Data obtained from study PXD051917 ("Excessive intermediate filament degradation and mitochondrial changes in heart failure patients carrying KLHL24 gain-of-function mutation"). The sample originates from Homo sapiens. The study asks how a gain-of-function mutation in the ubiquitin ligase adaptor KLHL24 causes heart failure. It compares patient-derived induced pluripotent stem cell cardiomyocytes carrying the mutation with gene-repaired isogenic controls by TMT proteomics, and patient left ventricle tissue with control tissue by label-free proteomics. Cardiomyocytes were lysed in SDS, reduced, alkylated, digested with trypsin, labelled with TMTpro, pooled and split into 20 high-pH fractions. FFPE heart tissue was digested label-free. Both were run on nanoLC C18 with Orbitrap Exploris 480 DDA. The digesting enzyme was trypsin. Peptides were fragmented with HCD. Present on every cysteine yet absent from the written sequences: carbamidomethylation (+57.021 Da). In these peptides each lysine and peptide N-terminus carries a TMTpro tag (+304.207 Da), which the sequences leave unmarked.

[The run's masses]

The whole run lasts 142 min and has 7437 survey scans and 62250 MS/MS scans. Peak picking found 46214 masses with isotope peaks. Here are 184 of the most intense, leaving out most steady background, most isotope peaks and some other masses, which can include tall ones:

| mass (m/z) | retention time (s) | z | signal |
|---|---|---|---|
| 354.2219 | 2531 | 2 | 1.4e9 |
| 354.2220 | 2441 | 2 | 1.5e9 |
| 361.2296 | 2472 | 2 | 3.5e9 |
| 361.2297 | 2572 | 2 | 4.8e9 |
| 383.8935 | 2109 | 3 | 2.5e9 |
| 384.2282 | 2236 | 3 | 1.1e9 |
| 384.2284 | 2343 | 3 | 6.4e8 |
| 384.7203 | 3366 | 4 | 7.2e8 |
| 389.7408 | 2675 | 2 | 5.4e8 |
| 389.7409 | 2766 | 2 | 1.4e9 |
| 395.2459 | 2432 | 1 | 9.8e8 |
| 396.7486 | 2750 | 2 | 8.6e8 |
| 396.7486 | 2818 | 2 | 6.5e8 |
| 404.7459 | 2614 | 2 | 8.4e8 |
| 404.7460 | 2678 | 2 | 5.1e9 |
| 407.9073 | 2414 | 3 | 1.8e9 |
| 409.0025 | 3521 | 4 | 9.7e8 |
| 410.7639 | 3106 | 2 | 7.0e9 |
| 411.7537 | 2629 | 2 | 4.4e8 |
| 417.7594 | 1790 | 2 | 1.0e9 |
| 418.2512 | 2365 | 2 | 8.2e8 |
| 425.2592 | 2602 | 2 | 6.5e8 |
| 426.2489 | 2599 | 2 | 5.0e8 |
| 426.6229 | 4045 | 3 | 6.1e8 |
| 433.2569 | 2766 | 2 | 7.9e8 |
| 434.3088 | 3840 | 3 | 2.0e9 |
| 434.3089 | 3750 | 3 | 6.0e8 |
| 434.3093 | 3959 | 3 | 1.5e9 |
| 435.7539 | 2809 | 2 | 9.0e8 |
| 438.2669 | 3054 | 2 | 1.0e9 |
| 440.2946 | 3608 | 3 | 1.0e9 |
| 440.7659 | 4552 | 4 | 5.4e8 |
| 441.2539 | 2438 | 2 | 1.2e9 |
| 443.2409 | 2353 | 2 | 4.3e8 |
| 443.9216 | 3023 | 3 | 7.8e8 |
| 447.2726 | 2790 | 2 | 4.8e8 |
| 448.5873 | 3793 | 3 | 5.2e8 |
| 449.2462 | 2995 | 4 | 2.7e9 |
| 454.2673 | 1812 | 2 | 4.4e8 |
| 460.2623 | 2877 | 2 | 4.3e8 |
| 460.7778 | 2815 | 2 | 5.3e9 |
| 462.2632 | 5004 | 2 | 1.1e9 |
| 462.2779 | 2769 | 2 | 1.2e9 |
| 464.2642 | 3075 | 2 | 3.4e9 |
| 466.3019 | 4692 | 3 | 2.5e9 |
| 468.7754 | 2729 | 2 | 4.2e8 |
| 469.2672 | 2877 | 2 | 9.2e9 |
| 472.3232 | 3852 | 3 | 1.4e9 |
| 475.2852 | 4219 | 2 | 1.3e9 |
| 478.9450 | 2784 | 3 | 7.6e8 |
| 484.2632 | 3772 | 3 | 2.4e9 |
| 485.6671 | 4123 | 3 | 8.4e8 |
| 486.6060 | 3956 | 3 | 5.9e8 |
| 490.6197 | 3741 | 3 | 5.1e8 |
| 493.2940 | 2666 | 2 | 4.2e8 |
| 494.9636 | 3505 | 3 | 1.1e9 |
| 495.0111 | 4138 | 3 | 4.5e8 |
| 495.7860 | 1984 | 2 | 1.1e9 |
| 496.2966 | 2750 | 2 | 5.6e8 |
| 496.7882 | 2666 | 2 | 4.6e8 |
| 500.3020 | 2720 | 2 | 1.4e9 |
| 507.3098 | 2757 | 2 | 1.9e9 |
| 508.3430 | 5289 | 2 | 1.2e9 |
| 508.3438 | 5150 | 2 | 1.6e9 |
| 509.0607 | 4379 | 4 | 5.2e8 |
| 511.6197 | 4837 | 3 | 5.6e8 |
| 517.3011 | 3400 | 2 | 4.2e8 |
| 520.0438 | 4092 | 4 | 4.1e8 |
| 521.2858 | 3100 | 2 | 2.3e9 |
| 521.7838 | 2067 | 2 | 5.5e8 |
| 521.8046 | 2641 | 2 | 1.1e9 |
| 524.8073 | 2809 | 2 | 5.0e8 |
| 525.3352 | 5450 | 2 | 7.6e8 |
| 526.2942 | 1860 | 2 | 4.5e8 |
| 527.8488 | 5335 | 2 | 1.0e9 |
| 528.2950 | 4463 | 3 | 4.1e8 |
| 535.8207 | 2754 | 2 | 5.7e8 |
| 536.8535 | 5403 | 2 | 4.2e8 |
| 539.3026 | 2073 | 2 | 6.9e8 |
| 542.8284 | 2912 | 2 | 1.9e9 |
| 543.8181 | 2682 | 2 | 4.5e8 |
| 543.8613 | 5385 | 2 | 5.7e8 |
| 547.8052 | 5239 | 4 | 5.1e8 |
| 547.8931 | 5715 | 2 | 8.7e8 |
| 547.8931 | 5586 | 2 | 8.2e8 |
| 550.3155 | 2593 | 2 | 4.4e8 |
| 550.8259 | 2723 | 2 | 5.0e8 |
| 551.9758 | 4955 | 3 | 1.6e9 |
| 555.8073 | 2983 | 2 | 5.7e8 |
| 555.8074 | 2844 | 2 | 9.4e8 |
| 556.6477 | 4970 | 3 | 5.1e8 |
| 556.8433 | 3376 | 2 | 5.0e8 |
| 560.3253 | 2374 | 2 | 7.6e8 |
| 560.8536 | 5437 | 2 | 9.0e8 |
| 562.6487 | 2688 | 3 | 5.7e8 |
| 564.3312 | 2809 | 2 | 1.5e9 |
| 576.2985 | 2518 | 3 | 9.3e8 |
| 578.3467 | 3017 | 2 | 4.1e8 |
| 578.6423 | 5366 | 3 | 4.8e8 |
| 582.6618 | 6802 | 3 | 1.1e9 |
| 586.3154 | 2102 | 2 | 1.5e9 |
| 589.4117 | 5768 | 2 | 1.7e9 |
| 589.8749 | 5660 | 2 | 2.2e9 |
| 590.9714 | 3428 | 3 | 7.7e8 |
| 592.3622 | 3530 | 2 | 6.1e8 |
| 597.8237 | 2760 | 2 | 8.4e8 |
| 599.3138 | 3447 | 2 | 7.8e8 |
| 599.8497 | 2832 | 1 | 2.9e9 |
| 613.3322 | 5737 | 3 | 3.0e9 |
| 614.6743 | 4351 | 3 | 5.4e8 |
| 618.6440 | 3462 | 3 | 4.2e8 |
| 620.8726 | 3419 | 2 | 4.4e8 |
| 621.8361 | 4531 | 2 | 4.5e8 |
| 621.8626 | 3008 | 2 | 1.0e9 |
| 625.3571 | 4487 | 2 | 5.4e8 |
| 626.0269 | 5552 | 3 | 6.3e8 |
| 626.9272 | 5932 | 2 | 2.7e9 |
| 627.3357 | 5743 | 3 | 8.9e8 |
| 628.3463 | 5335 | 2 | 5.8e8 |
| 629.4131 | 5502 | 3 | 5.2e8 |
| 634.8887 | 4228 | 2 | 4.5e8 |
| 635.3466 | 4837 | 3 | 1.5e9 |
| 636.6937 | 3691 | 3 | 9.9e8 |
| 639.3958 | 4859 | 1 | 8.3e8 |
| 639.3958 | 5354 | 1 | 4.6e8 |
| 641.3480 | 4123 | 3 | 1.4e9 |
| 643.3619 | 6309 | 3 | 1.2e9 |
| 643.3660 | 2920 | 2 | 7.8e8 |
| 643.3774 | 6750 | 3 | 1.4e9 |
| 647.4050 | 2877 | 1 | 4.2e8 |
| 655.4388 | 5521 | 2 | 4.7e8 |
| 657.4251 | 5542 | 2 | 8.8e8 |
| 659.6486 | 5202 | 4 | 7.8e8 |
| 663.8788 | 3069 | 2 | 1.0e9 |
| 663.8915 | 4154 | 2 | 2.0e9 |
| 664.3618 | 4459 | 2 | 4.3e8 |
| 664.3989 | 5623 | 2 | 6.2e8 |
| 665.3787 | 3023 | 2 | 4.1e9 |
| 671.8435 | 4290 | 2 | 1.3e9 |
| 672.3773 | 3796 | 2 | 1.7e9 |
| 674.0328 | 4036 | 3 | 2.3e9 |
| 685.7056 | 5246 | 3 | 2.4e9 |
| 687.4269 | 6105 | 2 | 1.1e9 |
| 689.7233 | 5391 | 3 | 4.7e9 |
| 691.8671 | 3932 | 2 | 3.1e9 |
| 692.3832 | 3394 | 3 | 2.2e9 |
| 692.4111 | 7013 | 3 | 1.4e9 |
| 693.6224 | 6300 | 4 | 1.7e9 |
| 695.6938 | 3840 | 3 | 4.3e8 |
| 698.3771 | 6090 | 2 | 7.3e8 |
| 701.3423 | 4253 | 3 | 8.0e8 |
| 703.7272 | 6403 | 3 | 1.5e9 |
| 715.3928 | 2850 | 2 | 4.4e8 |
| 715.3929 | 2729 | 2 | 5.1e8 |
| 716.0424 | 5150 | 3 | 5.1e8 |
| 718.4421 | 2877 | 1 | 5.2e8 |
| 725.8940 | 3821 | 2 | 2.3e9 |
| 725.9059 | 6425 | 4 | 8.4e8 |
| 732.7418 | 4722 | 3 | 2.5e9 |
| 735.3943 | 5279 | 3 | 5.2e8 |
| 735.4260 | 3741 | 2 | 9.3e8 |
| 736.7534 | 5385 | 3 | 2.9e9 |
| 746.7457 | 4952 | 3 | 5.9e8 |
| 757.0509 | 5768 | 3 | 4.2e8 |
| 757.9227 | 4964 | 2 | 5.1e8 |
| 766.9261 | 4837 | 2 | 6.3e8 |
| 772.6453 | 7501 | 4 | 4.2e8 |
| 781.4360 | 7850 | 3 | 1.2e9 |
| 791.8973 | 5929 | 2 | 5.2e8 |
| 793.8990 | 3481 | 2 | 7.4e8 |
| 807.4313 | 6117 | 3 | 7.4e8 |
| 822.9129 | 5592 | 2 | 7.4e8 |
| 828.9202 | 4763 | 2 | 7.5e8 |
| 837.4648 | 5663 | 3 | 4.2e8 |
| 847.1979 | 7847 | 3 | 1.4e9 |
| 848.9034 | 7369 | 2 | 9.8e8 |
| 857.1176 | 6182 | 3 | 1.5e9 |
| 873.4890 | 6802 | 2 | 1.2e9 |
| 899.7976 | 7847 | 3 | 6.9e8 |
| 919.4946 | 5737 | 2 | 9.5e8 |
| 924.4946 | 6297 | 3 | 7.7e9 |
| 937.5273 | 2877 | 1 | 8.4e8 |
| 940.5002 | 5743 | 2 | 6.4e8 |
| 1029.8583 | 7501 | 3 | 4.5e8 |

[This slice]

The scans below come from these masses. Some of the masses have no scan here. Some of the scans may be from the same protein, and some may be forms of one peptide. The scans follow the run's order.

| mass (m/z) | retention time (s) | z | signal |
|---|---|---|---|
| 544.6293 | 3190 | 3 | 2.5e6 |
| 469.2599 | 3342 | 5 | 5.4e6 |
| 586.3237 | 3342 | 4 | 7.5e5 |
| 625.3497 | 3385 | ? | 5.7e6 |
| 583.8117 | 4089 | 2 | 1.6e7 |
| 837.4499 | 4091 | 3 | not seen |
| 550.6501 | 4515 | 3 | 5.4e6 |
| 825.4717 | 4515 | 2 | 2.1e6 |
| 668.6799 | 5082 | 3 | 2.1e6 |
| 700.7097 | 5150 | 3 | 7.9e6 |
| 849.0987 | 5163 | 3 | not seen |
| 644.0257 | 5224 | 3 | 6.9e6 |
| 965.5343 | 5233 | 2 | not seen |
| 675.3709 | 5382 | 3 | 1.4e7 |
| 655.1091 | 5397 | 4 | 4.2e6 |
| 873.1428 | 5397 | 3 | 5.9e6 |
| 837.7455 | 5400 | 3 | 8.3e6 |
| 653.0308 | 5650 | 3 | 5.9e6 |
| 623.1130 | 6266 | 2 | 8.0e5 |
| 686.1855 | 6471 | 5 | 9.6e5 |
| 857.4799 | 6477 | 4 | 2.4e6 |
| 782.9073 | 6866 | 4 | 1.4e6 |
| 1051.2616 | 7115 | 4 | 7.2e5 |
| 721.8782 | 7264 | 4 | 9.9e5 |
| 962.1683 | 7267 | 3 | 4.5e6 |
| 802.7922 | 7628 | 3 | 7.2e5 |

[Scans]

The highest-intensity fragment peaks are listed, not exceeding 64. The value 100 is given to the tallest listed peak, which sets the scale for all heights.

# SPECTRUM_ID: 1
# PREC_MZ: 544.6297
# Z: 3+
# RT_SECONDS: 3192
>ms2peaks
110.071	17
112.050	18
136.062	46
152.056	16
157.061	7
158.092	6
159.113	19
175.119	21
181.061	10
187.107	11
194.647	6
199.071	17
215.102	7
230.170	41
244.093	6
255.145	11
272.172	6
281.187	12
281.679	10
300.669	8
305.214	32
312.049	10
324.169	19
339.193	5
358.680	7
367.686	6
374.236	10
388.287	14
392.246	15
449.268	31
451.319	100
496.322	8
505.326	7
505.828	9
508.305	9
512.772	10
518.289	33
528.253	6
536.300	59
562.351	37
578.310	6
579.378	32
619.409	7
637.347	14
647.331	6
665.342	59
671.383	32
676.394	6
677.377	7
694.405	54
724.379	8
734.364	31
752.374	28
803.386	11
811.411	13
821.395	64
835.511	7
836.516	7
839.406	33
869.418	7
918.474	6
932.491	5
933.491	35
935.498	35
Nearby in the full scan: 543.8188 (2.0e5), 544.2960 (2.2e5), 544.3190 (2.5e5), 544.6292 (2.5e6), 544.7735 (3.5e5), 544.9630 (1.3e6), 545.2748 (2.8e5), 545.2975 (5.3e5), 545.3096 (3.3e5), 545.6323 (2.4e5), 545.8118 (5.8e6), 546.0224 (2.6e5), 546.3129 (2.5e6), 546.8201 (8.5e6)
Matched peaks:
451.319: y1
579.378: y2
694.405: y3
392.246: b1
449.268: b2
536.300: b3
665.342: b4
752.374: b5
839.406: b6
562.351: y2-NH3
281.679: y2-NH3 2+
676.394: y3-H2O
677.377: y3-NH3
339.193: y3-NH3 2+
518.289: b3-H2O
647.331: b4-H2O
734.364: b5-H2O
821.395: b6-H2O
508.305: a3
637.347: a4
724.379: a5
811.411: a6
159.113: int(SV-CO)
187.107: int(SV)
215.102: int(VD)
244.093: int(DQ)
305.214: cleaved tag
Proposed sequence: SGSESSVDQK [confident]
From: Serine/arginine repetitive matrix protein 2 (SRRM2, Q9UQ35)

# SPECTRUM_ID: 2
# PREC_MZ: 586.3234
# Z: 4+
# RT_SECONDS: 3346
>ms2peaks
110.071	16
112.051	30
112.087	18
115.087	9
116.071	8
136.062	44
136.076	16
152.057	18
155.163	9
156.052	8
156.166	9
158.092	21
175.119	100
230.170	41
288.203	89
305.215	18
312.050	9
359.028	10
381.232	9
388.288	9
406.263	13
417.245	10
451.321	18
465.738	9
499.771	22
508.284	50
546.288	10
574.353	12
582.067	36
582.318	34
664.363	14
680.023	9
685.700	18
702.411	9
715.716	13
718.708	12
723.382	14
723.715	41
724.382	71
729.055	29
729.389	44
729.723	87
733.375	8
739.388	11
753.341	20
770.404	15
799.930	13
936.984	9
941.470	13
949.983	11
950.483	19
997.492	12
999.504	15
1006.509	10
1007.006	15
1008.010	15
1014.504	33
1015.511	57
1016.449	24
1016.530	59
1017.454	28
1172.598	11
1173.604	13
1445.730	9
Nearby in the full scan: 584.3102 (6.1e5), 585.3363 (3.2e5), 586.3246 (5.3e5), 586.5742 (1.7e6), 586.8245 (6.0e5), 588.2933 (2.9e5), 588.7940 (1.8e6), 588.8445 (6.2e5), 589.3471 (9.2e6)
Matched peaks:
175.119: y1
288.203: y2
417.245: y3
546.288: y4
664.363: y8 2+
770.404: y10 2+
508.284: b6 2+
685.700: b12 3+
158.092: y1-NH3
499.771: b6-NH3 2+
582.067: parent-NH3 4+
112.087: immonium R-NH3
136.076: immonium Y
305.215: cleaved tag
582.318: parent-NH3 4+ iso1
Proposed sequence: RGERPDYKGEEELR [confident]
From: Serine/arginine repetitive matrix protein 2 (SRRM2, Q9UQ35)

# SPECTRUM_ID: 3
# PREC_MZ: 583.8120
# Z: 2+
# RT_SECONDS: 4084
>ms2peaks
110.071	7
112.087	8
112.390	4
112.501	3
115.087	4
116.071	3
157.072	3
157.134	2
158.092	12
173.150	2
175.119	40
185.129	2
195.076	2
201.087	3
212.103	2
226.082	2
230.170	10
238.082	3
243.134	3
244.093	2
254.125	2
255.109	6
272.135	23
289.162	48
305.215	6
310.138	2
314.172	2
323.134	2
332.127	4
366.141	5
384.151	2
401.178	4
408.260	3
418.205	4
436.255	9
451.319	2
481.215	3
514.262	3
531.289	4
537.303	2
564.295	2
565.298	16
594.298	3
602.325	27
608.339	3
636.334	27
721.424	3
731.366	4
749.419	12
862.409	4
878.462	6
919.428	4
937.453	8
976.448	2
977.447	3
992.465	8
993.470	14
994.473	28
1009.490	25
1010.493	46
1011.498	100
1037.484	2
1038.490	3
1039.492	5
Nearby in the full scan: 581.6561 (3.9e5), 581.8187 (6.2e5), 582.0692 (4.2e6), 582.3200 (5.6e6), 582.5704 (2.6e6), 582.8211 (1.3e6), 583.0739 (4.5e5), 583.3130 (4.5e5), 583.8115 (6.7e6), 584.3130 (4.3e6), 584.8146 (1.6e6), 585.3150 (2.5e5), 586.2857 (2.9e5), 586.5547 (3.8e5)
Matched peaks:
175.119: y1
289.162: y2
418.205: y3
531.289: y4
602.325: y5
731.366: y6
436.255: b1
565.298: b2
636.334: b3
749.419: b4
878.462: b5
158.092: y1-NH3
272.135: y2-NH3
401.178: y3-NH3
514.262: y4-NH3
408.260: a1
537.303: a2
608.339: a3
721.424: a4
157.134: int(AL-CO)
185.129: int(AL)
201.087: int(EA)
226.082: int(EN-H2O)
243.134: int(LE)
244.093: int(EN)
314.172: int(EAL)
112.087: immonium R-NH3
305.215: cleaved tag
Proposed sequence: MEALENR [confident]
From: Matrilin-2 (MATN2, O00339)

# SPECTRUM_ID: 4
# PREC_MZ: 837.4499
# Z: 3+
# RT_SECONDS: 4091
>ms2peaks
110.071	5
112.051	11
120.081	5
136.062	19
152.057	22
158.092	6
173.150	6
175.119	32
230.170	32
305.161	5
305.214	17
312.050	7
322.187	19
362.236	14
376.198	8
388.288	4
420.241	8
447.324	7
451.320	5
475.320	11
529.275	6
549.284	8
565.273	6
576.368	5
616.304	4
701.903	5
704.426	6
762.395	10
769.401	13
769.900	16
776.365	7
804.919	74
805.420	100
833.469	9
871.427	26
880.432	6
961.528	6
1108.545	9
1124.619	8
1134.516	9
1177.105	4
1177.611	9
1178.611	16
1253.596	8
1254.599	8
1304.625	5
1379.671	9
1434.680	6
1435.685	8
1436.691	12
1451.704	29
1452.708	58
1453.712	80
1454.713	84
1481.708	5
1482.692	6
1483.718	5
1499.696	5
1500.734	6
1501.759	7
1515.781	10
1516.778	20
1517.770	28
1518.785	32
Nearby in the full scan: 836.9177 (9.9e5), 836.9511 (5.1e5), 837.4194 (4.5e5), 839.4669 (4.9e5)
Matched peaks:
175.119: y1
529.275: y4
616.304: y5
871.427: y8
701.903: y10 2+
880.432: b6
1108.545: b8
158.092: y1-NH3
305.214: cleaved tag
Proposed sequence: SGSSQELDVKPSASPQER [fairly confident]
From: Serine/arginine repetitive matrix protein 2 (SRRM2, Q9UQ35)

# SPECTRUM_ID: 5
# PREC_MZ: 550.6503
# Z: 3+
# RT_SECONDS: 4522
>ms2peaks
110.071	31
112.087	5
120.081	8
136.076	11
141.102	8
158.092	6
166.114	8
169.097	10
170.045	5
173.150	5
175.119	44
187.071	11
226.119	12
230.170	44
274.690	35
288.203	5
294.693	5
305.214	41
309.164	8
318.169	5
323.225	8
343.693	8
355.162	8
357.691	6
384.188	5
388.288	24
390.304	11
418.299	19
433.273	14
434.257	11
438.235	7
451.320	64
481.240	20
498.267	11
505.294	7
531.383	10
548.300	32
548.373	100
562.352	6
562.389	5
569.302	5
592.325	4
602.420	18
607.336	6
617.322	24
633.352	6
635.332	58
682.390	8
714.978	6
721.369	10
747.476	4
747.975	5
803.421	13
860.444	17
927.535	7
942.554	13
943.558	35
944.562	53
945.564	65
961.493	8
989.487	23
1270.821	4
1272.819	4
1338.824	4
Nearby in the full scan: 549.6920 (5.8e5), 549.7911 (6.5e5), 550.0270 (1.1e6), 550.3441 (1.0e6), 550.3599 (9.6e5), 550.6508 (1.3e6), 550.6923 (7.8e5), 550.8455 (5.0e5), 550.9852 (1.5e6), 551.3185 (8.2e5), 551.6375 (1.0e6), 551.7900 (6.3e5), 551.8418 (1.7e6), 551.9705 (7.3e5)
Matched peaks:
451.320: y1
548.373: y2
274.690: y2 2+
433.273: b1
548.300: b2
635.332: b3
803.421: b5
860.444: b6
989.487: b7
617.322: b3-H2O
607.336: a3
961.493: a7
226.119: int(PAG)
355.162: int(PAGE)
305.214: cleaved tag
Proposed sequence: QDSPAGELPK [confident]
From: Matrilin-2 (MATN2, O00339)

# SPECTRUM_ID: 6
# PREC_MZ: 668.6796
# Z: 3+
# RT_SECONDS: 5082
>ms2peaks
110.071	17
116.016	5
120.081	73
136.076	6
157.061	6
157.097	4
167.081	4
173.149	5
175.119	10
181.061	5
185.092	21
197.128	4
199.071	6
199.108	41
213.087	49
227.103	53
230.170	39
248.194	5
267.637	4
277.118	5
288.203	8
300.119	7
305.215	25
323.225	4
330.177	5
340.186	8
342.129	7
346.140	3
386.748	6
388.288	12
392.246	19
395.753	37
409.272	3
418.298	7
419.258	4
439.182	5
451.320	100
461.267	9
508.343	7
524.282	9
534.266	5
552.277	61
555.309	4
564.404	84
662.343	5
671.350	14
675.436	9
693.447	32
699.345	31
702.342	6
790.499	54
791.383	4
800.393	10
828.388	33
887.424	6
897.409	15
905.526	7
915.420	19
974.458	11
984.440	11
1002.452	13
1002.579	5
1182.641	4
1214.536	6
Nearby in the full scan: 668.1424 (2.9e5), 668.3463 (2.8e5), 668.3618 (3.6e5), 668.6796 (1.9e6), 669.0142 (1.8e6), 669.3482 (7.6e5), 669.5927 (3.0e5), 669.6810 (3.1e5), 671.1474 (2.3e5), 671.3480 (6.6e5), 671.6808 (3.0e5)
Matched peaks:
451.320: y1
564.404: y2
693.447: y3
790.499: y4
395.753: y4 2+
905.526: y5
1002.579: y6
392.246: b1
552.277: b2
699.345: b3
828.388: b4
915.420: b5
1002.452: b6
1214.536: b8
675.436: y3-H2O
386.748: y4-H2O 2+
534.266: b2-H2O
897.409: b5-H2O
984.440: b6-H2O
524.282: a2
671.350: a3
800.393: a4
887.424: a5
974.458: a6
157.097: int(SP-CO)
167.081: int(SP-H2O)
185.092: int(SP)
199.108: int(PE-CO)
213.087: int(PD)
227.103: int(PE)
277.118: int(FE)
300.119: int(SPD)
340.186: int(PEL)
342.129: int(DPE)
439.182: int(PDPE)
120.081: immonium F
305.215: cleaved tag
Proposed sequence: SCFESSPDPELK [confident]
From: Serine/arginine repetitive matrix protein 2 (SRRM2, Q9UQ35)

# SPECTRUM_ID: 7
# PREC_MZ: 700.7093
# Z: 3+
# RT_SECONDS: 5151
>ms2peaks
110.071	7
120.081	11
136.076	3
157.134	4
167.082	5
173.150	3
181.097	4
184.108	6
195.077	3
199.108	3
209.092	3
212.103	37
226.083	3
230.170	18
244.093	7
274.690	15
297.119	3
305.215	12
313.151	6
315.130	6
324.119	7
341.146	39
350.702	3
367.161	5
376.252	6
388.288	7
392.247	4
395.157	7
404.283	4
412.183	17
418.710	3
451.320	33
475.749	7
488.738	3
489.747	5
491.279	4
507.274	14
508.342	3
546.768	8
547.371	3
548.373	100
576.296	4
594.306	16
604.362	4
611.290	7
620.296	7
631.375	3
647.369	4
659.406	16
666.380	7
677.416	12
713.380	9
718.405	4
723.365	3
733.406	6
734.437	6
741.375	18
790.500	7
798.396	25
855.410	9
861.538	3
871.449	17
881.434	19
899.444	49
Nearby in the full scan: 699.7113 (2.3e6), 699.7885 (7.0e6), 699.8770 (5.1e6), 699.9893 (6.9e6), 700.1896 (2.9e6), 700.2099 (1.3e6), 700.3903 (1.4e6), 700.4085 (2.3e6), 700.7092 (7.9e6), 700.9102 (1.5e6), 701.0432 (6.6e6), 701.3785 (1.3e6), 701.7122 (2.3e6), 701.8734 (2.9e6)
Matched peaks:
451.320: y1
548.373: y2
274.690: y2 2+
677.416: y3
790.500: y4
861.538: y5
392.247: b1
507.274: b2
594.306: b3
741.375: b4
798.396: b5
899.444: b6
659.406: y3-H2O
576.296: b3-H2O
723.365: b4-H2O
881.434: b6-H2O
713.380: a4
871.449: a6
181.097: int(TP-H2O)
184.108: int(PN-CO)
199.108: int(TP)
212.103: int(PN)
226.083: int(NE-H2O)
244.093: int(NE)
297.119: int(NEA-H2O)
313.151: int(TPN)
315.130: int(NEA)
341.146: int(PNE)
412.183: int(PNEA)
120.081: immonium F
305.215: cleaved tag
Proposed sequence: SDSFGTPNEAIEPK [confident]
From: Isoform 6 of Titin (TTN, Q8WZ42-6)

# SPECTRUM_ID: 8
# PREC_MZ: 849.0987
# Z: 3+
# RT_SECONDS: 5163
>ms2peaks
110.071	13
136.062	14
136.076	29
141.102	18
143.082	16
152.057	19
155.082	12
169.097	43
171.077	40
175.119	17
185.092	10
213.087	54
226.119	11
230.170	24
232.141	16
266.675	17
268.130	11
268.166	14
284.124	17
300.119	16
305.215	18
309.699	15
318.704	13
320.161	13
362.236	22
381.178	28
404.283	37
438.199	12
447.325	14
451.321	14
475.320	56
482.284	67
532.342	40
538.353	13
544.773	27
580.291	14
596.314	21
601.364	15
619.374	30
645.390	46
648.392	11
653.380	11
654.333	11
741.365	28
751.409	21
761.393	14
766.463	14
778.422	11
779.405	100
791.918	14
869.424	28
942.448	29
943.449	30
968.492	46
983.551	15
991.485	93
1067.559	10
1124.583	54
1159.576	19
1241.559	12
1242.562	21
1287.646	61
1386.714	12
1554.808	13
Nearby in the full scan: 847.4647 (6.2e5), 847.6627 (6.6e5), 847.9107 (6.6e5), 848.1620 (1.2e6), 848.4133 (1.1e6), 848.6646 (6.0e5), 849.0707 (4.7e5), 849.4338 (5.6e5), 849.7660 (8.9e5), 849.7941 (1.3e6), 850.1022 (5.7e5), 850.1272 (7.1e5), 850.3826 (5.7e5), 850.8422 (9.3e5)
Matched peaks:
175.119: y1
232.141: y2
482.284: y4
654.333: y6
741.365: y7
869.424: y8
968.492: y9
1067.559: y10
1124.583: y11
1287.646: y12
1386.714: y13
1554.808: y15
404.283: b1
532.342: b2
619.374: b3
779.405: b4
991.485: b6
1159.576: b8
580.291: y5-NH3
601.364: b3-H2O
761.393: b4-H2O
751.409: a4
141.102: int(PA-CO)
169.097: int(PA)
185.092: int(PD-CO)
213.087: int(PD)
268.166: int(PAV)
284.124: int(DPA)
320.161: int(VYG)
381.178: int(PDPA)
110.071: immonium H
136.076: immonium Y
305.215: cleaved tag
Proposed sequence: VQSCPDPAVYGVVQSGDHIGR [confident]
From: (E3-independent) E2 ubiquitin-conjugating enzyme (UBE2O, Q9C0C9)

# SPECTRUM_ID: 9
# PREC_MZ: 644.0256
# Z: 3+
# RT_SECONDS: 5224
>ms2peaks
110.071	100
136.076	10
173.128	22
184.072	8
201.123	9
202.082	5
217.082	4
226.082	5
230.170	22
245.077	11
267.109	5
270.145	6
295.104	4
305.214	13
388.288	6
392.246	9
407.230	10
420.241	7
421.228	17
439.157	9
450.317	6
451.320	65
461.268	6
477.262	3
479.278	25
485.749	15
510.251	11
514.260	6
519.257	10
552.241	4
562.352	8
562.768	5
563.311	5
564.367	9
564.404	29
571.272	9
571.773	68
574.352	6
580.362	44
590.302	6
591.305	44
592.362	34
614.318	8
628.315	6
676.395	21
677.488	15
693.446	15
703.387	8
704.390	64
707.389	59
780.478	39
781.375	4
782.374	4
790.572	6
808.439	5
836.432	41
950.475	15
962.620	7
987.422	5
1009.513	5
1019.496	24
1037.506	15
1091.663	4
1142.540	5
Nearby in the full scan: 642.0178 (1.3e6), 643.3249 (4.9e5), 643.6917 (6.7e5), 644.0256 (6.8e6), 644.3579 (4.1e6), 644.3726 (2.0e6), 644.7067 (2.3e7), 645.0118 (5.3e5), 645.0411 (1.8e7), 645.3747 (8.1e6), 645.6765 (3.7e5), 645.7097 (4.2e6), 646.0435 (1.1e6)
Matched peaks:
451.320: y1
580.362: y2
693.446: y3
780.478: y4
392.246: b1
479.278: b2
592.362: b3
707.389: b4
836.432: b5
950.475: b6
1037.506: b7
562.352: y2-H2O
461.268: b2-H2O
574.352: b3-H2O
1019.496: b7-H2O
564.367: a3
808.439: a5
1009.513: a7
305.214: cleaved tag
Proposed sequence: SSIDENSISLEK [confident]
From: Isoform 6 of Titin (TTN, Q8WZ42-6)
Probable second peptide in the scan: DGNLHEGDIILK [z=3] - b2 477.262, y2 564.404, b3 591.305, y3 677.488, b4 704.390, y4 790.572, y6 962.620, y7 1091.663, b8 1142.540

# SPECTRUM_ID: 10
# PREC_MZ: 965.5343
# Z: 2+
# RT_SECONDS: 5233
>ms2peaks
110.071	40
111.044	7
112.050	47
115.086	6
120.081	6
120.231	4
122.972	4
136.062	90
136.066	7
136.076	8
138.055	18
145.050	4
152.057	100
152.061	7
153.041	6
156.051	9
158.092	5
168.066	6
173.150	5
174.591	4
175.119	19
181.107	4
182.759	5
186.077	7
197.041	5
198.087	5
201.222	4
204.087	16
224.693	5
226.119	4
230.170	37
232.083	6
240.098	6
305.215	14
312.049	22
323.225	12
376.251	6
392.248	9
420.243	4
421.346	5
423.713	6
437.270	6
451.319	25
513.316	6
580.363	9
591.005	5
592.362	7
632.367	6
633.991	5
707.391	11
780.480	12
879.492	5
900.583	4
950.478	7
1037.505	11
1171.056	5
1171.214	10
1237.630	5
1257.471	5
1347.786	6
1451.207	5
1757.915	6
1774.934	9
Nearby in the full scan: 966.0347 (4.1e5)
The same neutral mass as scan 9, at another charge and at about the same time. Shared peaks include that scan's b1, b3, b4, b6, b7, y1, y2 and y4.
Matched peaks:
451.319: y1
580.363: y2
780.480: y4
392.248: b1
592.362: b3
707.391: b4
950.478: b6
1037.505: b7
1237.630: b9
305.215: cleaved tag
Proposed sequence: SSIDENSISLEK [fairly confident]
From: Isoform 6 of Titin (TTN, Q8WZ42-6)

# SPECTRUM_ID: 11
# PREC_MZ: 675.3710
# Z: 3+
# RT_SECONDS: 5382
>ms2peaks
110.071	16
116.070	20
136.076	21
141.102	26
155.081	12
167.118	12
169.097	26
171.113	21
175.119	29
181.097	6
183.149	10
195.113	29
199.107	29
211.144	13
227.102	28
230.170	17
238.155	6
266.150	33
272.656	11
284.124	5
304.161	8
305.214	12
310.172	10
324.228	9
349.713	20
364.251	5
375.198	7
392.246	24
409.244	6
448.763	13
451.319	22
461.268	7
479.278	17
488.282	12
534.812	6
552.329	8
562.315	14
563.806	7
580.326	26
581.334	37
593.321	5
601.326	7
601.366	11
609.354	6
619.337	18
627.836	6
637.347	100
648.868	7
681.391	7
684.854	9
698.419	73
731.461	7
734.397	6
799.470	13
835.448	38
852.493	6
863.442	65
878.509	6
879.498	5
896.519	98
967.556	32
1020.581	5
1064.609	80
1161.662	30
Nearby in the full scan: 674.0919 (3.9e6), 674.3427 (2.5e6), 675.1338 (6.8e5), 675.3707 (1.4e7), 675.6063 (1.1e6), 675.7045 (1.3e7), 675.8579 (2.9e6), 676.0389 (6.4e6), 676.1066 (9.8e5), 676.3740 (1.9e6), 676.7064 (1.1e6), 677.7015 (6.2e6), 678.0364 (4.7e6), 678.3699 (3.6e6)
Matched peaks:
175.119: y1
304.161: y2
375.198: y3
488.282: y4
601.366: y5
698.419: y6
349.713: y6 2+
799.470: y7
896.519: y8
448.763: y8 2+
967.556: y9
1064.609: y10
1161.662: y11
581.334: y11 2+
392.246: b1
479.278: b2
580.326: b3
637.347: b4
734.397: b5
863.442: b6
681.391: y6-NH3
878.509: y8-H2O
879.498: y8-NH3
461.268: b2-H2O
562.315: b3-H2O
619.337: b4-H2O
364.251: a1
552.329: a3
609.354: a4
835.448: a6
141.102: int(PA-CO)
155.081: int(GP)
167.118: int(PP-CO)
169.097: int(PA)
171.113: int(PT-CO)
181.097: int(PT-H2O)
183.149: int(PL-CO)
195.113: int(PP)
199.107: int(PT)
211.144: int(PL)
227.102: int(PE)
266.150: int(PPA)
284.124: int(GPE)
324.228: int(PLL)
409.244: int(PTPL)
305.214: cleaved tag
Proposed sequence: SSTGPEPPAPTPLLAER [confident]
From: Serine/arginine repetitive matrix protein 2 (SRRM2, Q9UQ35)

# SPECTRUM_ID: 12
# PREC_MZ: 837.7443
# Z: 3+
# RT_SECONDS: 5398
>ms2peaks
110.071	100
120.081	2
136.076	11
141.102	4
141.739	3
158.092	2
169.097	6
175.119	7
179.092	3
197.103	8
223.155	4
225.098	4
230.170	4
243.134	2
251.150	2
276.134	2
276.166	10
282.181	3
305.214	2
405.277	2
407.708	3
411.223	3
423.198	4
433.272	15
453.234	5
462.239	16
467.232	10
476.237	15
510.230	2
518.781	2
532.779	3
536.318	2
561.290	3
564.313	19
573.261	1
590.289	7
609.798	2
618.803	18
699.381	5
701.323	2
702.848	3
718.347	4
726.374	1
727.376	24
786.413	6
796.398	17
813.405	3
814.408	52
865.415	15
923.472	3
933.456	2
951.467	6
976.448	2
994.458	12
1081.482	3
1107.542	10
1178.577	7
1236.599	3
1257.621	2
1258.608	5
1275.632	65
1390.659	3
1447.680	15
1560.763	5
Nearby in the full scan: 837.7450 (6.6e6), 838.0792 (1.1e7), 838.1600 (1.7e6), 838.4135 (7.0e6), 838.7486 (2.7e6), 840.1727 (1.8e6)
Matched peaks:
175.119: y1
276.166: y2
590.289: y5
718.347: y6
865.415: y7
994.458: y8
1107.542: y9
1178.577: y10
1275.632: y11
1390.659: y12
1447.680: y13
1560.763: y14
433.272: b1
564.313: b2
727.376: b3
814.408: b4
951.467: b5
476.237: b5 2+
532.779: b6 2+
561.290: b7 2+
1236.599: b8
618.803: b8 2+
702.848: b10 2+
158.092: y1-NH3
573.261: y5-NH3
701.323: y6-NH3
976.448: y8-H2O
1257.621: y11-H2O
1258.608: y11-NH3
796.398: b4-H2O
933.456: b5-H2O
467.232: b5-H2O 2+
609.798: b8-H2O 2+
405.277: a1
536.318: a2
699.381: a3
786.413: a4
923.472: a5
141.102: int(PA-CO)
169.097: int(PA)
197.103: int(SH-CO)
223.155: int(HI-CO)
225.098: int(SH)
243.134: int(LE)
251.150: int(HI)
276.134: int(FQ)
282.181: int(PAL)
411.223: int(PALE)
423.198: int(HIGD)
110.071: immonium H
120.081: immonium F
136.076: immonium Y
305.214: cleaved tag
Proposed sequence: QMYSHIGDPALEFQGQETR [confident]
From: Isoform 6 of Titin (TTN, Q8WZ42-6)

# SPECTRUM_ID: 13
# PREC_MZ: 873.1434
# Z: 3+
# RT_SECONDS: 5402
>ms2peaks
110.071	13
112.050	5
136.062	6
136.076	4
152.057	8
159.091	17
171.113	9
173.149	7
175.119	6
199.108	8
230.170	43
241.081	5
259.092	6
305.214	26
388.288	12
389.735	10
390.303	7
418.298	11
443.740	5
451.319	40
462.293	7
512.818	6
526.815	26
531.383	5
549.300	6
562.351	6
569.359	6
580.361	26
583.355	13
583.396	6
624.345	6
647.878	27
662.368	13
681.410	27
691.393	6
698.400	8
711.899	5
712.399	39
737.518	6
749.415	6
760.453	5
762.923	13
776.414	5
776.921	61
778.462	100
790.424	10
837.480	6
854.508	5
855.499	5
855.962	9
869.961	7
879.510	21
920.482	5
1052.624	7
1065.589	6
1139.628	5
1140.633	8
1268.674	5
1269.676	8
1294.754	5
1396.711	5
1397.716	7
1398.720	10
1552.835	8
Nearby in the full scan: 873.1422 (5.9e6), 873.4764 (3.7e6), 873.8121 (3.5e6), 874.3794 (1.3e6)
Matched peaks:
451.319: y1
580.361: y2
681.410: y3
778.462: y4
389.735: y4 2+
879.510: y5
1065.589: y6
737.518: b1
462.293: b3 2+
1052.624: b4
526.815: b4 2+
583.355: b5 2+
1294.754: b6
647.878: b6 2+
712.399: b7 2+
1552.835: b8
776.921: b8 2+
869.961: b9 2+
920.482: b10 2+
562.351: y2-H2O
760.453: y4-H2O
171.113: int(TP-CO)
199.108: int(TP)
241.081: int(EE-H2O)
259.092: int(EE)
159.091: immonium W
305.214: cleaved tag
Proposed sequence: KGEELEEEWTPTEK [confident]
From: Adipocyte enhancer-binding protein 1 (AEBP1, Q8IUX7)

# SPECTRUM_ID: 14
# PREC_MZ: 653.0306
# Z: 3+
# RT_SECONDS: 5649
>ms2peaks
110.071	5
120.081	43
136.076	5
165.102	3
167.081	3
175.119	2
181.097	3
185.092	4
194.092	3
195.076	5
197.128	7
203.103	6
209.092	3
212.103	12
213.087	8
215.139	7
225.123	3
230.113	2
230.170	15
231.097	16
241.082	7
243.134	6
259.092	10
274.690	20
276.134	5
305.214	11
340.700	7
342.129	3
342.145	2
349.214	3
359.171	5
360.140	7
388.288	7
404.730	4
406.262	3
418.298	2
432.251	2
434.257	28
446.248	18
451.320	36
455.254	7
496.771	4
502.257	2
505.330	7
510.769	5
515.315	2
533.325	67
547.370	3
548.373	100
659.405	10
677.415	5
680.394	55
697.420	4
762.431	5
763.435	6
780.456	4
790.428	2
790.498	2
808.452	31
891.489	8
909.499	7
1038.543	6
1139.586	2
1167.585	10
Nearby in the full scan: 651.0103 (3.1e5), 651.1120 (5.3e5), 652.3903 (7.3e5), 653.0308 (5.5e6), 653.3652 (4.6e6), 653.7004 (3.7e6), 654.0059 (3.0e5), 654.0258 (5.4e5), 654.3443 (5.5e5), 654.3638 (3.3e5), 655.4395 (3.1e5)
Matched peaks:
451.320: y1
548.373: y2
274.690: y2 2+
677.415: y3
790.498: y4
434.257: b1
533.325: b2
680.394: b3
808.452: b4
909.499: b5
1038.543: b6
1167.585: b7
659.405: y3-H2O
515.315: b2-H2O
891.489: b5-H2O
406.262: a1
505.330: a2
780.456: a4
1139.586: a7
203.103: int(TE-CO)
212.103: int(QT-H2O)
213.087: int(TE-H2O)
215.139: int(EL-CO)
225.123: int(EL-H2O)
230.113: int(QT)
231.097: int(TE)
241.082: int(EE-H2O)
243.134: int(EL)
259.092: int(EE)
276.134: int(FQ)
342.129: int(TEE-H2O)
360.140: int(TEE)
120.081: immonium F
305.214: cleaved tag
Proposed sequence: EVFQTEELEPK [confident]
From: Isoform 6 of Titin (TTN, Q8WZ42-6)

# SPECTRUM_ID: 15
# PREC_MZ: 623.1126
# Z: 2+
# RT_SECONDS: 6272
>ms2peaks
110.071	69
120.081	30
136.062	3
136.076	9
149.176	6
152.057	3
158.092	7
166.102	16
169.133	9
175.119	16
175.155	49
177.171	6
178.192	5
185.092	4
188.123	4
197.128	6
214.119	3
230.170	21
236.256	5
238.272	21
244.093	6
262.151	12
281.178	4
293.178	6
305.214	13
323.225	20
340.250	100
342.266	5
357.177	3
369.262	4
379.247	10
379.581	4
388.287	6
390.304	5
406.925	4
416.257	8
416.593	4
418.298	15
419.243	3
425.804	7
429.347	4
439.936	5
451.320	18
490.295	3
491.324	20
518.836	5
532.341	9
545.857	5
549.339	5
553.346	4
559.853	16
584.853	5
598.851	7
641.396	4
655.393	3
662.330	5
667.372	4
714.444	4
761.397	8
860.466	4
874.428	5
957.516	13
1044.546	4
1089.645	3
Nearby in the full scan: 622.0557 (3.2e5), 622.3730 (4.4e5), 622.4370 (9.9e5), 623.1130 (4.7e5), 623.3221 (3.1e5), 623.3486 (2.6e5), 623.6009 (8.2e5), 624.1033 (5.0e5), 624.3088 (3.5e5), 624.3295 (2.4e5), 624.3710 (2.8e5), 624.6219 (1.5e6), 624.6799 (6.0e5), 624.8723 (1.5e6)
Matched peaks: nothing assigned
Proposed sequence: no confident match

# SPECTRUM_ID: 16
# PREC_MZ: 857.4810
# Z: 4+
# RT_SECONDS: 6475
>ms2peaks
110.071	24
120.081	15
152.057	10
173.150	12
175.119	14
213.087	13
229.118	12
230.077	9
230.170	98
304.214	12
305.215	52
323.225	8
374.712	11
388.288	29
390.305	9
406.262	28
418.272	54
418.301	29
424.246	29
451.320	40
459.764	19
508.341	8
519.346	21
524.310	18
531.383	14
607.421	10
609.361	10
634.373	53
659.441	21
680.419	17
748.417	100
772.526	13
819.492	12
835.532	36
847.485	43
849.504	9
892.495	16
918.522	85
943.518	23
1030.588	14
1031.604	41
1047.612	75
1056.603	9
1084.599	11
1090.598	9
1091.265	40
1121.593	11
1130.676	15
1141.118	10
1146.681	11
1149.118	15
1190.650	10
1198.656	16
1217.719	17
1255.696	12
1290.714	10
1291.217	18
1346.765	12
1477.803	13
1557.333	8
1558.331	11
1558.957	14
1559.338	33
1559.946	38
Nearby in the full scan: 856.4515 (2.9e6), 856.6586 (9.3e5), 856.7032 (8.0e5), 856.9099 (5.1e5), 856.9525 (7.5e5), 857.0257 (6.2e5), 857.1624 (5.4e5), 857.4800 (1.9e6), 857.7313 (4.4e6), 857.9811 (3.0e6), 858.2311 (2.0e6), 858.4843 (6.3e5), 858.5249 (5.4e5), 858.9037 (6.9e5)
Matched peaks:
451.320: y1
607.421: y2
304.214: y2 2+
835.532: y4
418.272: y4 2+
1047.612: y6
524.310: y6 2+
1146.681: y7
1217.719: y8
609.361: y8 2+
1346.765: y9
1477.803: y10
1084.599: y13 2+
1149.118: y14 2+
1198.656: y15 2+
1290.714: y17 2+
406.262: b1
519.346: b2
634.373: b3
748.417: b4
847.485: b5
918.522: b6
1031.604: b7
1130.676: b8
1141.118: b15 2+
1190.650: b16 2+
1030.588: y6-NH3
819.492: a5
213.087: int(PD)
229.118: int(LD)
230.077: int(DN)
305.215: cleaved tag
1291.217: y17 2+ iso1
Proposed sequence: TLDNVAIVEEEKMEAVPDVERK [confident]
From: (E3-independent) E2 ubiquitin-conjugating enzyme (UBE2O, Q9C0C9)

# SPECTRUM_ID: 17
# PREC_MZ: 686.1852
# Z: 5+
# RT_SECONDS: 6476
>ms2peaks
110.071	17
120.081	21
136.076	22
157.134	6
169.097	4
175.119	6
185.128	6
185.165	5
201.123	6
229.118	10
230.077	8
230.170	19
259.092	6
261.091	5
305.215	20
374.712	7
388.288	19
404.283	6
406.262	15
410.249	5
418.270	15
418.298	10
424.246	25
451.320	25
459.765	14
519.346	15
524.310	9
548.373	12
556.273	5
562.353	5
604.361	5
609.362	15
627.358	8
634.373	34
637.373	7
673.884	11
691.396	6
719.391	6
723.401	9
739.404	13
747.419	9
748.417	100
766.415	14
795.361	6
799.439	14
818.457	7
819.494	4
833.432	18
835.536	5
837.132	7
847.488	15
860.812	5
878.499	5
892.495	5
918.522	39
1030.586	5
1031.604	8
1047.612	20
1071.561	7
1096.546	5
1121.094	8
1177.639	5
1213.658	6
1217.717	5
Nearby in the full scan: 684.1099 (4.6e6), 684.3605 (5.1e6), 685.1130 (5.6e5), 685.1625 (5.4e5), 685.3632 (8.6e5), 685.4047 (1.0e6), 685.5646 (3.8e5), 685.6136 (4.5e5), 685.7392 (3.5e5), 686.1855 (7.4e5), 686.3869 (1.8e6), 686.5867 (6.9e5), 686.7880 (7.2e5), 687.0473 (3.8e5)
The same neutral mass as scan 16, in a different charge state and at about the same time. Recurring here: that scan's b7, y1, y4, y4 2+, y6, y6 2+, y8 and y8 2+.
Matched peaks:
451.320: y1
835.536: y4
418.270: y4 2+
1047.612: y6
524.310: y6 2+
1217.717: y8
609.362: y8 2+
673.884: y9 2+
739.404: y10 2+
637.373: y11 3+
723.401: y13 3+
766.415: y14 3+
799.439: y15 3+
837.132: y16 3+
860.812: y17 3+
406.262: b1
519.346: b2
634.373: b3
748.417: b4
847.488: b5
918.522: b6
1031.604: b7
1030.586: y6-NH3
819.494: a5
157.134: int(AI-CO)
185.128: int(AI)
201.123: int(LD-CO)
229.118: int(LD)
230.077: int(DN)
259.092: int(EE)
261.091: int(ME)
562.353: int(EK)
691.396: int(EEK)
305.215: cleaved tag
Proposed sequence: TLDNVAIVEEEKMEAVPDVERK [confident]
From: (E3-independent) E2 ubiquitin-conjugating enzyme (UBE2O, Q9C0C9)

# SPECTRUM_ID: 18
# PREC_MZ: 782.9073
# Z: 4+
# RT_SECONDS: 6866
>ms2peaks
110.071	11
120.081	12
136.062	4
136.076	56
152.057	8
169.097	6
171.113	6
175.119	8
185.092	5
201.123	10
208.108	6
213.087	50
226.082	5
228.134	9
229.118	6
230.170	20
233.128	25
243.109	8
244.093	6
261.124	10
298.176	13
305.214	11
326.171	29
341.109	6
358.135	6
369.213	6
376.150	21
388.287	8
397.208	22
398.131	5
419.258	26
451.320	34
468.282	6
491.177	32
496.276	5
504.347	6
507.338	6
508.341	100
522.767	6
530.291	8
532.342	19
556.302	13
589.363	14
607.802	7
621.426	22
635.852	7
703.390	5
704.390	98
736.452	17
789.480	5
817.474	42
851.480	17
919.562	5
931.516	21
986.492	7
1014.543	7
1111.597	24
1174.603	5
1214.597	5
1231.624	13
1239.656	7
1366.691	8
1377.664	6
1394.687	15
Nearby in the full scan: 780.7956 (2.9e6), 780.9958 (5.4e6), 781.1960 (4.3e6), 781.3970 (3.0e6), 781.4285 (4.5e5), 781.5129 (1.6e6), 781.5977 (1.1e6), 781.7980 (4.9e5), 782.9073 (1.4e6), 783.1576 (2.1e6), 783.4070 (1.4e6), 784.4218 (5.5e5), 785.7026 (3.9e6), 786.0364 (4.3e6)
Matched peaks:
451.320: y1
508.341: y2
621.426: y3
736.452: y4
851.480: y5
1014.543: y6
1111.597: y7
556.302: y7 2+
1239.656: y9
419.258: b1
532.342: b2
589.363: b3
704.390: b4
817.474: b5
931.516: b6
1174.603: b8
1231.624: b9
1394.687: b10
1214.597: b9-NH3
1377.664: b10-NH3
504.347: a2
789.480: a5
1366.691: a10
169.097: int(AP)
171.113: int(IG)
185.092: int(PD-CO)
201.123: int(DI-CO)
213.087: int(PD)
228.134: int(IN)
229.118: int(DI)
233.128: int(YP-CO)
243.109: int(NQ)
244.093: int(QD)
261.124: int(YP)
326.171: int(PDI)
358.135: int(NQD)
376.150: int(YPD)
397.208: int(PDIA)
491.177: int(PYDD)
496.276: int(PDIAV)
136.076: immonium Y
305.214: cleaved tag
Proposed sequence: NIGDINQDGYPDIAVGAPYDDLGK [confident]
From: Integrin alpha-6 (ITGA6, P23229)

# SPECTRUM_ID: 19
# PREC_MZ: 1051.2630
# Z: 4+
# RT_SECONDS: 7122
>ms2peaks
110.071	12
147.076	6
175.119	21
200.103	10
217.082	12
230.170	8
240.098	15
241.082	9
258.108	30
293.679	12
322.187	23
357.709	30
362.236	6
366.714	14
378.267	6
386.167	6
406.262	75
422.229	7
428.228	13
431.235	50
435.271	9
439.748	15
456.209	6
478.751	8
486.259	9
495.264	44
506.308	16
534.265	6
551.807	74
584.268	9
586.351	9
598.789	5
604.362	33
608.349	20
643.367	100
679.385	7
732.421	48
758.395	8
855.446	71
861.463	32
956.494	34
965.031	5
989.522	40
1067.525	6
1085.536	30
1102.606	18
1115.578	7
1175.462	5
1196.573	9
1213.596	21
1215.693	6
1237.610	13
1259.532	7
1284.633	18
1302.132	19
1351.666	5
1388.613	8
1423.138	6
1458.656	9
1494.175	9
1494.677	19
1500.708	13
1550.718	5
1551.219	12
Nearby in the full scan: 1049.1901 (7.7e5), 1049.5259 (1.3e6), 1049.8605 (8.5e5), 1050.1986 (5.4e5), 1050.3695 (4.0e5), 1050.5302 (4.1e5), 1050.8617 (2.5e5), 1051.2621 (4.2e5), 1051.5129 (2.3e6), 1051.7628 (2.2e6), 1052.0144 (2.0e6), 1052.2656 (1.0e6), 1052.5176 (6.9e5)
Matched peaks:
175.119: y1
322.187: y2
435.271: y3
506.308: y4
643.367: y5
758.395: y6
855.446: y7
428.228: y7 2+
956.494: y8
478.751: y8 2+
1085.536: y9
1213.596: y10
1284.633: y11
1500.708: y13
1423.138: y26 2+
1458.656: y27 2+
1494.175: y28 2+
1550.718: y29 2+
406.262: b1
604.362: b3
732.421: b4
861.463: b5
989.522: b6
1102.606: b7
1215.693: b8
965.031: b16 2+
1115.578: b19 2+
1237.610: b21 2+
1302.132: b22 2+
1351.666: b23 2+
1067.525: y9-H2O
534.265: y9-H2O 2+
1196.573: y10-NH3
598.789: y10-NH3 2+
586.351: b3-H2O
378.267: a1
200.103: int(AQ)
217.082: int(SE)
240.098: int(QE-H2O)
258.108: int(QE)
386.167: int(QEQ)
456.209: int(PTQE)
584.268: int(PTQEQ)
110.071: immonium H
1494.677: y28 2+ iso1
1551.219: y29 2+ iso1
Proposed sequence: TPTQEQLLAAAMAAARGEDEDEVSEAQETPDHAIFR [confident]
From: Adipocyte enhancer-binding protein 1 (AEBP1, Q8IUX7)

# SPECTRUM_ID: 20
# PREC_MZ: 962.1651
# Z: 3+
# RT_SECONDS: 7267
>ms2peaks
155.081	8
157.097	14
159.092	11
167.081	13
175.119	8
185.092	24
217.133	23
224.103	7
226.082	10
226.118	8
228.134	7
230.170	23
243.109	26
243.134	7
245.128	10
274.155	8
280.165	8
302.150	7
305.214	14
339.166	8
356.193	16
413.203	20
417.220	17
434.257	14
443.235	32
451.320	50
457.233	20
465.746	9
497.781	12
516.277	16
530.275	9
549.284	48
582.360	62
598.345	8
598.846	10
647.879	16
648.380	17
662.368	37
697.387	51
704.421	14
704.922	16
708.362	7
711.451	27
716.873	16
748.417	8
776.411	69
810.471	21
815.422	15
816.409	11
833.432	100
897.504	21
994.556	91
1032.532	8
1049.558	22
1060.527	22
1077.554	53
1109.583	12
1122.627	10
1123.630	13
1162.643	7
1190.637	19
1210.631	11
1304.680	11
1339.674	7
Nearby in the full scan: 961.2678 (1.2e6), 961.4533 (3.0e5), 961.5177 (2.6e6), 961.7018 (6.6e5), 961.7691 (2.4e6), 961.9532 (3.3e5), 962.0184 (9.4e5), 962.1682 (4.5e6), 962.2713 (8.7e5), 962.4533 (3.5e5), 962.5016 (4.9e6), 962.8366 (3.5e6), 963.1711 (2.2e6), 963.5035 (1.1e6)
Matched peaks:
451.320: y1
582.360: y2
697.387: y3
810.471: y4
897.504: y5
994.556: y6
497.781: y6 2+
1109.583: y7
1210.631: y8
1339.674: y9
434.257: b1
549.284: b2
662.368: b3
776.411: b4
833.432: b5
1077.554: b7
1190.637: b8
1304.680: b9
815.422: b5-H2O
816.409: b5-NH3
1060.527: b7-NH3
748.417: a4
1049.558: a7
1162.643: a8
155.081: int(GP)
157.097: int(PS-CO)
167.081: int(PS-H2O)
185.092: int(PS)
217.133: int(PF-CO)
228.134: int(LN)
243.109: int(NQ)
243.134: int(LE)
245.128: int(PF)
302.150: int(GPF)
356.193: int(LNQ)
413.203: int(DPSL)
305.214: cleaved tag
Proposed sequence: EDLNGPFLNQLETDPSLDMK [confident]
From: Serine/arginine repetitive matrix protein 2 (SRRM2, Q9UQ35)

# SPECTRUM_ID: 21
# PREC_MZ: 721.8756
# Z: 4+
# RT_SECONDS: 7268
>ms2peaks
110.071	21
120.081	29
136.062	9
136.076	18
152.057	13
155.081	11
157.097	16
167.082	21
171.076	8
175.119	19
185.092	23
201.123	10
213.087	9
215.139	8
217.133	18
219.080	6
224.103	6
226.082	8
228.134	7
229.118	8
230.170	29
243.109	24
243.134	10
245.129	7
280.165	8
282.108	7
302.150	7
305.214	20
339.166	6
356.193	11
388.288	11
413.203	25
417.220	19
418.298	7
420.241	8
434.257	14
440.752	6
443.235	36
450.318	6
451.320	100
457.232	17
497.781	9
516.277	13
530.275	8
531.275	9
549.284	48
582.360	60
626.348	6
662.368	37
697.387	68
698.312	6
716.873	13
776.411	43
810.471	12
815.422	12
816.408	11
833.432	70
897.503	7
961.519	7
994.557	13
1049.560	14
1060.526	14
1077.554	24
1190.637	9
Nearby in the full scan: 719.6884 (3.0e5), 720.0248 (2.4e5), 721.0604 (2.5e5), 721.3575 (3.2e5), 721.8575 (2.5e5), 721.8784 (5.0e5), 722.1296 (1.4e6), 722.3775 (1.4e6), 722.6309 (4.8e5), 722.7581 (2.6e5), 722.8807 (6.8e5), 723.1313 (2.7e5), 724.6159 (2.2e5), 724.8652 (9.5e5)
The same neutral mass as scan 20, in a different charge state and at about the same time. The peaks in common include scan 20's b8, y1, y2, y3, y4, y5, y6 and y6 2+.
Matched peaks:
451.320: y1
582.360: y2
697.387: y3
810.471: y4
897.503: y5
994.557: y6
497.781: y6 2+
434.257: b1
549.284: b2
662.368: b3
776.411: b4
833.432: b5
1077.554: b7
1190.637: b8
531.275: b2-H2O
815.422: b5-H2O
816.408: b5-NH3
1060.526: b7-NH3
1049.560: a7
155.081: int(GP)
157.097: int(PS-CO)
167.082: int(PS-H2O)
185.092: int(PS)
201.123: int(SL)
213.087: int(DP)
215.139: int(LE-CO)
217.133: int(PF-CO)
228.134: int(LN)
229.118: int(DL)
243.109: int(NQ)
243.134: int(LE)
245.129: int(PF)
302.150: int(GPF)
356.193: int(LNQ)
413.203: int(DPSL)
120.081: immonium F
305.214: cleaved tag
Proposed sequence: EDLNGPFLNQLETDPSLDMK [confident]
From: Serine/arginine repetitive matrix protein 2 (SRRM2, Q9UQ35)

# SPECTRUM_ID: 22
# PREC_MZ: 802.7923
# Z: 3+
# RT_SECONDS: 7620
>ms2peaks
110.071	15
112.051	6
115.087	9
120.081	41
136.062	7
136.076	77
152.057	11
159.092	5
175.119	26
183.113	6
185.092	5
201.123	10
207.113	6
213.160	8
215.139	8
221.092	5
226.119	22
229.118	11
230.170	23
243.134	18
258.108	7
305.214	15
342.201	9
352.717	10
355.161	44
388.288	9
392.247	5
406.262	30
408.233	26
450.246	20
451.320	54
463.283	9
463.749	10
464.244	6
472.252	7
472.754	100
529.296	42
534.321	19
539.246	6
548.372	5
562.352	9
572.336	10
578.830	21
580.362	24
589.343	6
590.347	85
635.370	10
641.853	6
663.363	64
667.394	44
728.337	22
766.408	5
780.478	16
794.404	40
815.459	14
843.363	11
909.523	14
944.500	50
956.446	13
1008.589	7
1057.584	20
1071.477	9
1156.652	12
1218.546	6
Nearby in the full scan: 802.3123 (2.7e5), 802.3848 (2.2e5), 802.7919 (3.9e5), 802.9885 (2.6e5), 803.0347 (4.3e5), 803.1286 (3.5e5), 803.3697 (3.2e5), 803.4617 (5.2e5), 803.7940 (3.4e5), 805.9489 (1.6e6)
Matched peaks:
451.320: y1
580.362: y2
667.394: y3
780.478: y4
909.523: y5
1008.589: y6
406.262: b1
590.347: b3
815.459: b5
944.500: b6
1057.584: b7
1156.652: b8
572.336: b3-H2O
562.352: a3
342.201: int(EIV)
355.161: int(PQE)
539.246: int(PSPQE)
305.214: cleaved tag
Proposed sequence: TPSPQEIVLEVELSEK [confident]
From: Isoform 6 of Titin (TTN, Q8WZ42-6)
Probable second peptide in the scan: SAAEMYGSSFDLDYDFQR [z=3] - y1 175.119, y3 450.246, b2 463.283, b3 534.321, b4 663.363, y5 728.337, b5 794.404, y6 843.363, y7 956.446, y8 1071.477, y9 1218.546

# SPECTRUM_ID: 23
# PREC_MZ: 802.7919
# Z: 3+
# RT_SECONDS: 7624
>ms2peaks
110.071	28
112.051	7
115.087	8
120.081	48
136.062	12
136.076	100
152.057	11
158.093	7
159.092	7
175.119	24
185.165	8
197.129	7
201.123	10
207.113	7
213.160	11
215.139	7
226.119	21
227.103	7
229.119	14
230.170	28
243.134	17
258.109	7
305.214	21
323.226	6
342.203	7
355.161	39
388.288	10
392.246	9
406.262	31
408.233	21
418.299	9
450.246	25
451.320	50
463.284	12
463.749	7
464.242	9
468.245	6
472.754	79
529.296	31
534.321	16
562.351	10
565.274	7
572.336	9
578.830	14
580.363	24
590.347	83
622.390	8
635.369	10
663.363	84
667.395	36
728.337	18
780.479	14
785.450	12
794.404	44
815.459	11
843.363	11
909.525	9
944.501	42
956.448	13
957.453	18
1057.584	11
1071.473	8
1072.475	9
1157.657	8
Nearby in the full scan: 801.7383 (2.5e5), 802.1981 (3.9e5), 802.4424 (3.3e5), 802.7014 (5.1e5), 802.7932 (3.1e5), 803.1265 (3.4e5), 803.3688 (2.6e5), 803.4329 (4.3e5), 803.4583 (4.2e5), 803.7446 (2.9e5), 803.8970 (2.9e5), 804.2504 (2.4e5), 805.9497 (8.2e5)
Same precursor as scan 22 and at about the same time. Shared peaks include that scan's b5, b6, b7, y1, y2, y3, y4 and y5.
Matched peaks:
451.320: y1
580.363: y2
667.395: y3
780.479: y4
909.525: y5
406.262: b1
590.347: b3
815.459: b5
944.501: b6
1057.584: b7
572.336: b3-H2O
562.351: a3
342.203: int(EIV)
355.161: int(PQE)
468.245: int(PQEI)
305.214: cleaved tag
Proposed sequence: TPSPQEIVLEVELSEK [confident]
From: Isoform 6 of Titin (TTN, Q8WZ42-6)
Probable second peptide in the scan: SAAEMYGSSFDLDYDFQR [z=3] - y1 175.119, y3 450.246, b2 463.284, b3 534.321, y4 565.274, b4 663.363, y5 728.337, b5 794.404, y6 843.363, y7 956.448, y8 1071.473

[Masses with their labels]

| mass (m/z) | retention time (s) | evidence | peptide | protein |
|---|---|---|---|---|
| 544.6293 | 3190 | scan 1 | SGSESSVDQK | SRRM2 |
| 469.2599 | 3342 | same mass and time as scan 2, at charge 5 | RGERPDYKGEEELR | SRRM2 |
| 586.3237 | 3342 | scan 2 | RGERPDYKGEEELR | SRRM2 |
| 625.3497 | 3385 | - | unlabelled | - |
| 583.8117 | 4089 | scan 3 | MEALENR | MATN2 |
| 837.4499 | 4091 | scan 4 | SGSSQELDVKPSASPQER | SRRM2 |
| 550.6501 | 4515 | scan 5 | QDSPAGELPK | MATN2 |
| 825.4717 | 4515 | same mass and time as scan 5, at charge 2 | QDSPAGELPK | MATN2 |
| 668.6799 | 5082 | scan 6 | SCFESSPDPELK | SRRM2 |
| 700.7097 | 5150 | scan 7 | SDSFGTPNEAIEPK | TTN |
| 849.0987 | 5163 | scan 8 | VQSCPDPAVYGVVQSGDHIGR | UBE2O |
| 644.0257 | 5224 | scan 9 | SSIDENSISLEK | TTN |
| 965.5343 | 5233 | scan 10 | SSIDENSISLEK | TTN |
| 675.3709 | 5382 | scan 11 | SSTGPEPPAPTPLLAER | SRRM2 |
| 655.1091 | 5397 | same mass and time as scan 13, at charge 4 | KGEELEEEWTPTEK | AEBP1 |
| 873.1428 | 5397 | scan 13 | KGEELEEEWTPTEK | AEBP1 |
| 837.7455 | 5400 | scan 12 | QMYSHIGDPALEFQGQETR | TTN |
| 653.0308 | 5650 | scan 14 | EVFQTEELEPK | TTN |
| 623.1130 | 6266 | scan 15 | unlabelled | - |
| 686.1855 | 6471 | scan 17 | TLDNVAIVEEEKMEAVPDVERK | UBE2O |
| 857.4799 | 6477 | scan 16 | TLDNVAIVEEEKMEAVPDVERK | UBE2O |
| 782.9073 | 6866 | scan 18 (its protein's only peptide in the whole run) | NIGDINQDGYPDIAVGAPYDDLGK | ITGA6 (rests on one peptide) |
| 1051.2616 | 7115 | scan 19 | TPTQEQLLAAAMAAARGEDEDEVSEAQETPDHAIFR | AEBP1 |
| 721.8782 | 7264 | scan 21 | EDLNGPFLNQLETDPSLDMK | SRRM2 |
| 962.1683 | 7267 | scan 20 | EDLNGPFLNQLETDPSLDMK | SRRM2 |
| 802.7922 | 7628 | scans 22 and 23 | TPSPQEIVLEVELSEK | TTN |

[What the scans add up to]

- Scans 1, 2, 4, 6, 11, 20 and 21: 6 peptides of Serine/arginine repetitive matrix protein 2 (SRRM2, Q9UQ35). These scans cover residues 30-43, 357-373, 871-882, 1353-1372, 1517-1526 and 1539-1556 of its 2752 residues.
- Scans 3 and 5: 2 peptides of Matrilin-2 (MATN2, O00339). These scans cover residues 845-854 and 946-952 of its 956 residues.
- Scans 7, 9, 10, 12, 14, 22 and 23: 5 peptides of Isoform 6 of Titin (TTN, Q8WZ42-6). These scans cover residues 4122-4132, 4620-4638, 4691-4702, 5164-5177 and 5304-5319 of its 5604 residues.
- Scans 8, 16 and 17: 2 peptides of (E3-independent) E2 ubiquitin-conjugating enzyme (UBE2O, Q9C0C9). These scans cover residues 595-615 and 867-888 of its 1292 residues.
- Scans 13 and 19: 2 peptides of Adipocyte enhancer-binding protein 1 (AEBP1, Q8IUX7). These scans cover residues 369-382 and 778-813 of its 1158 residues.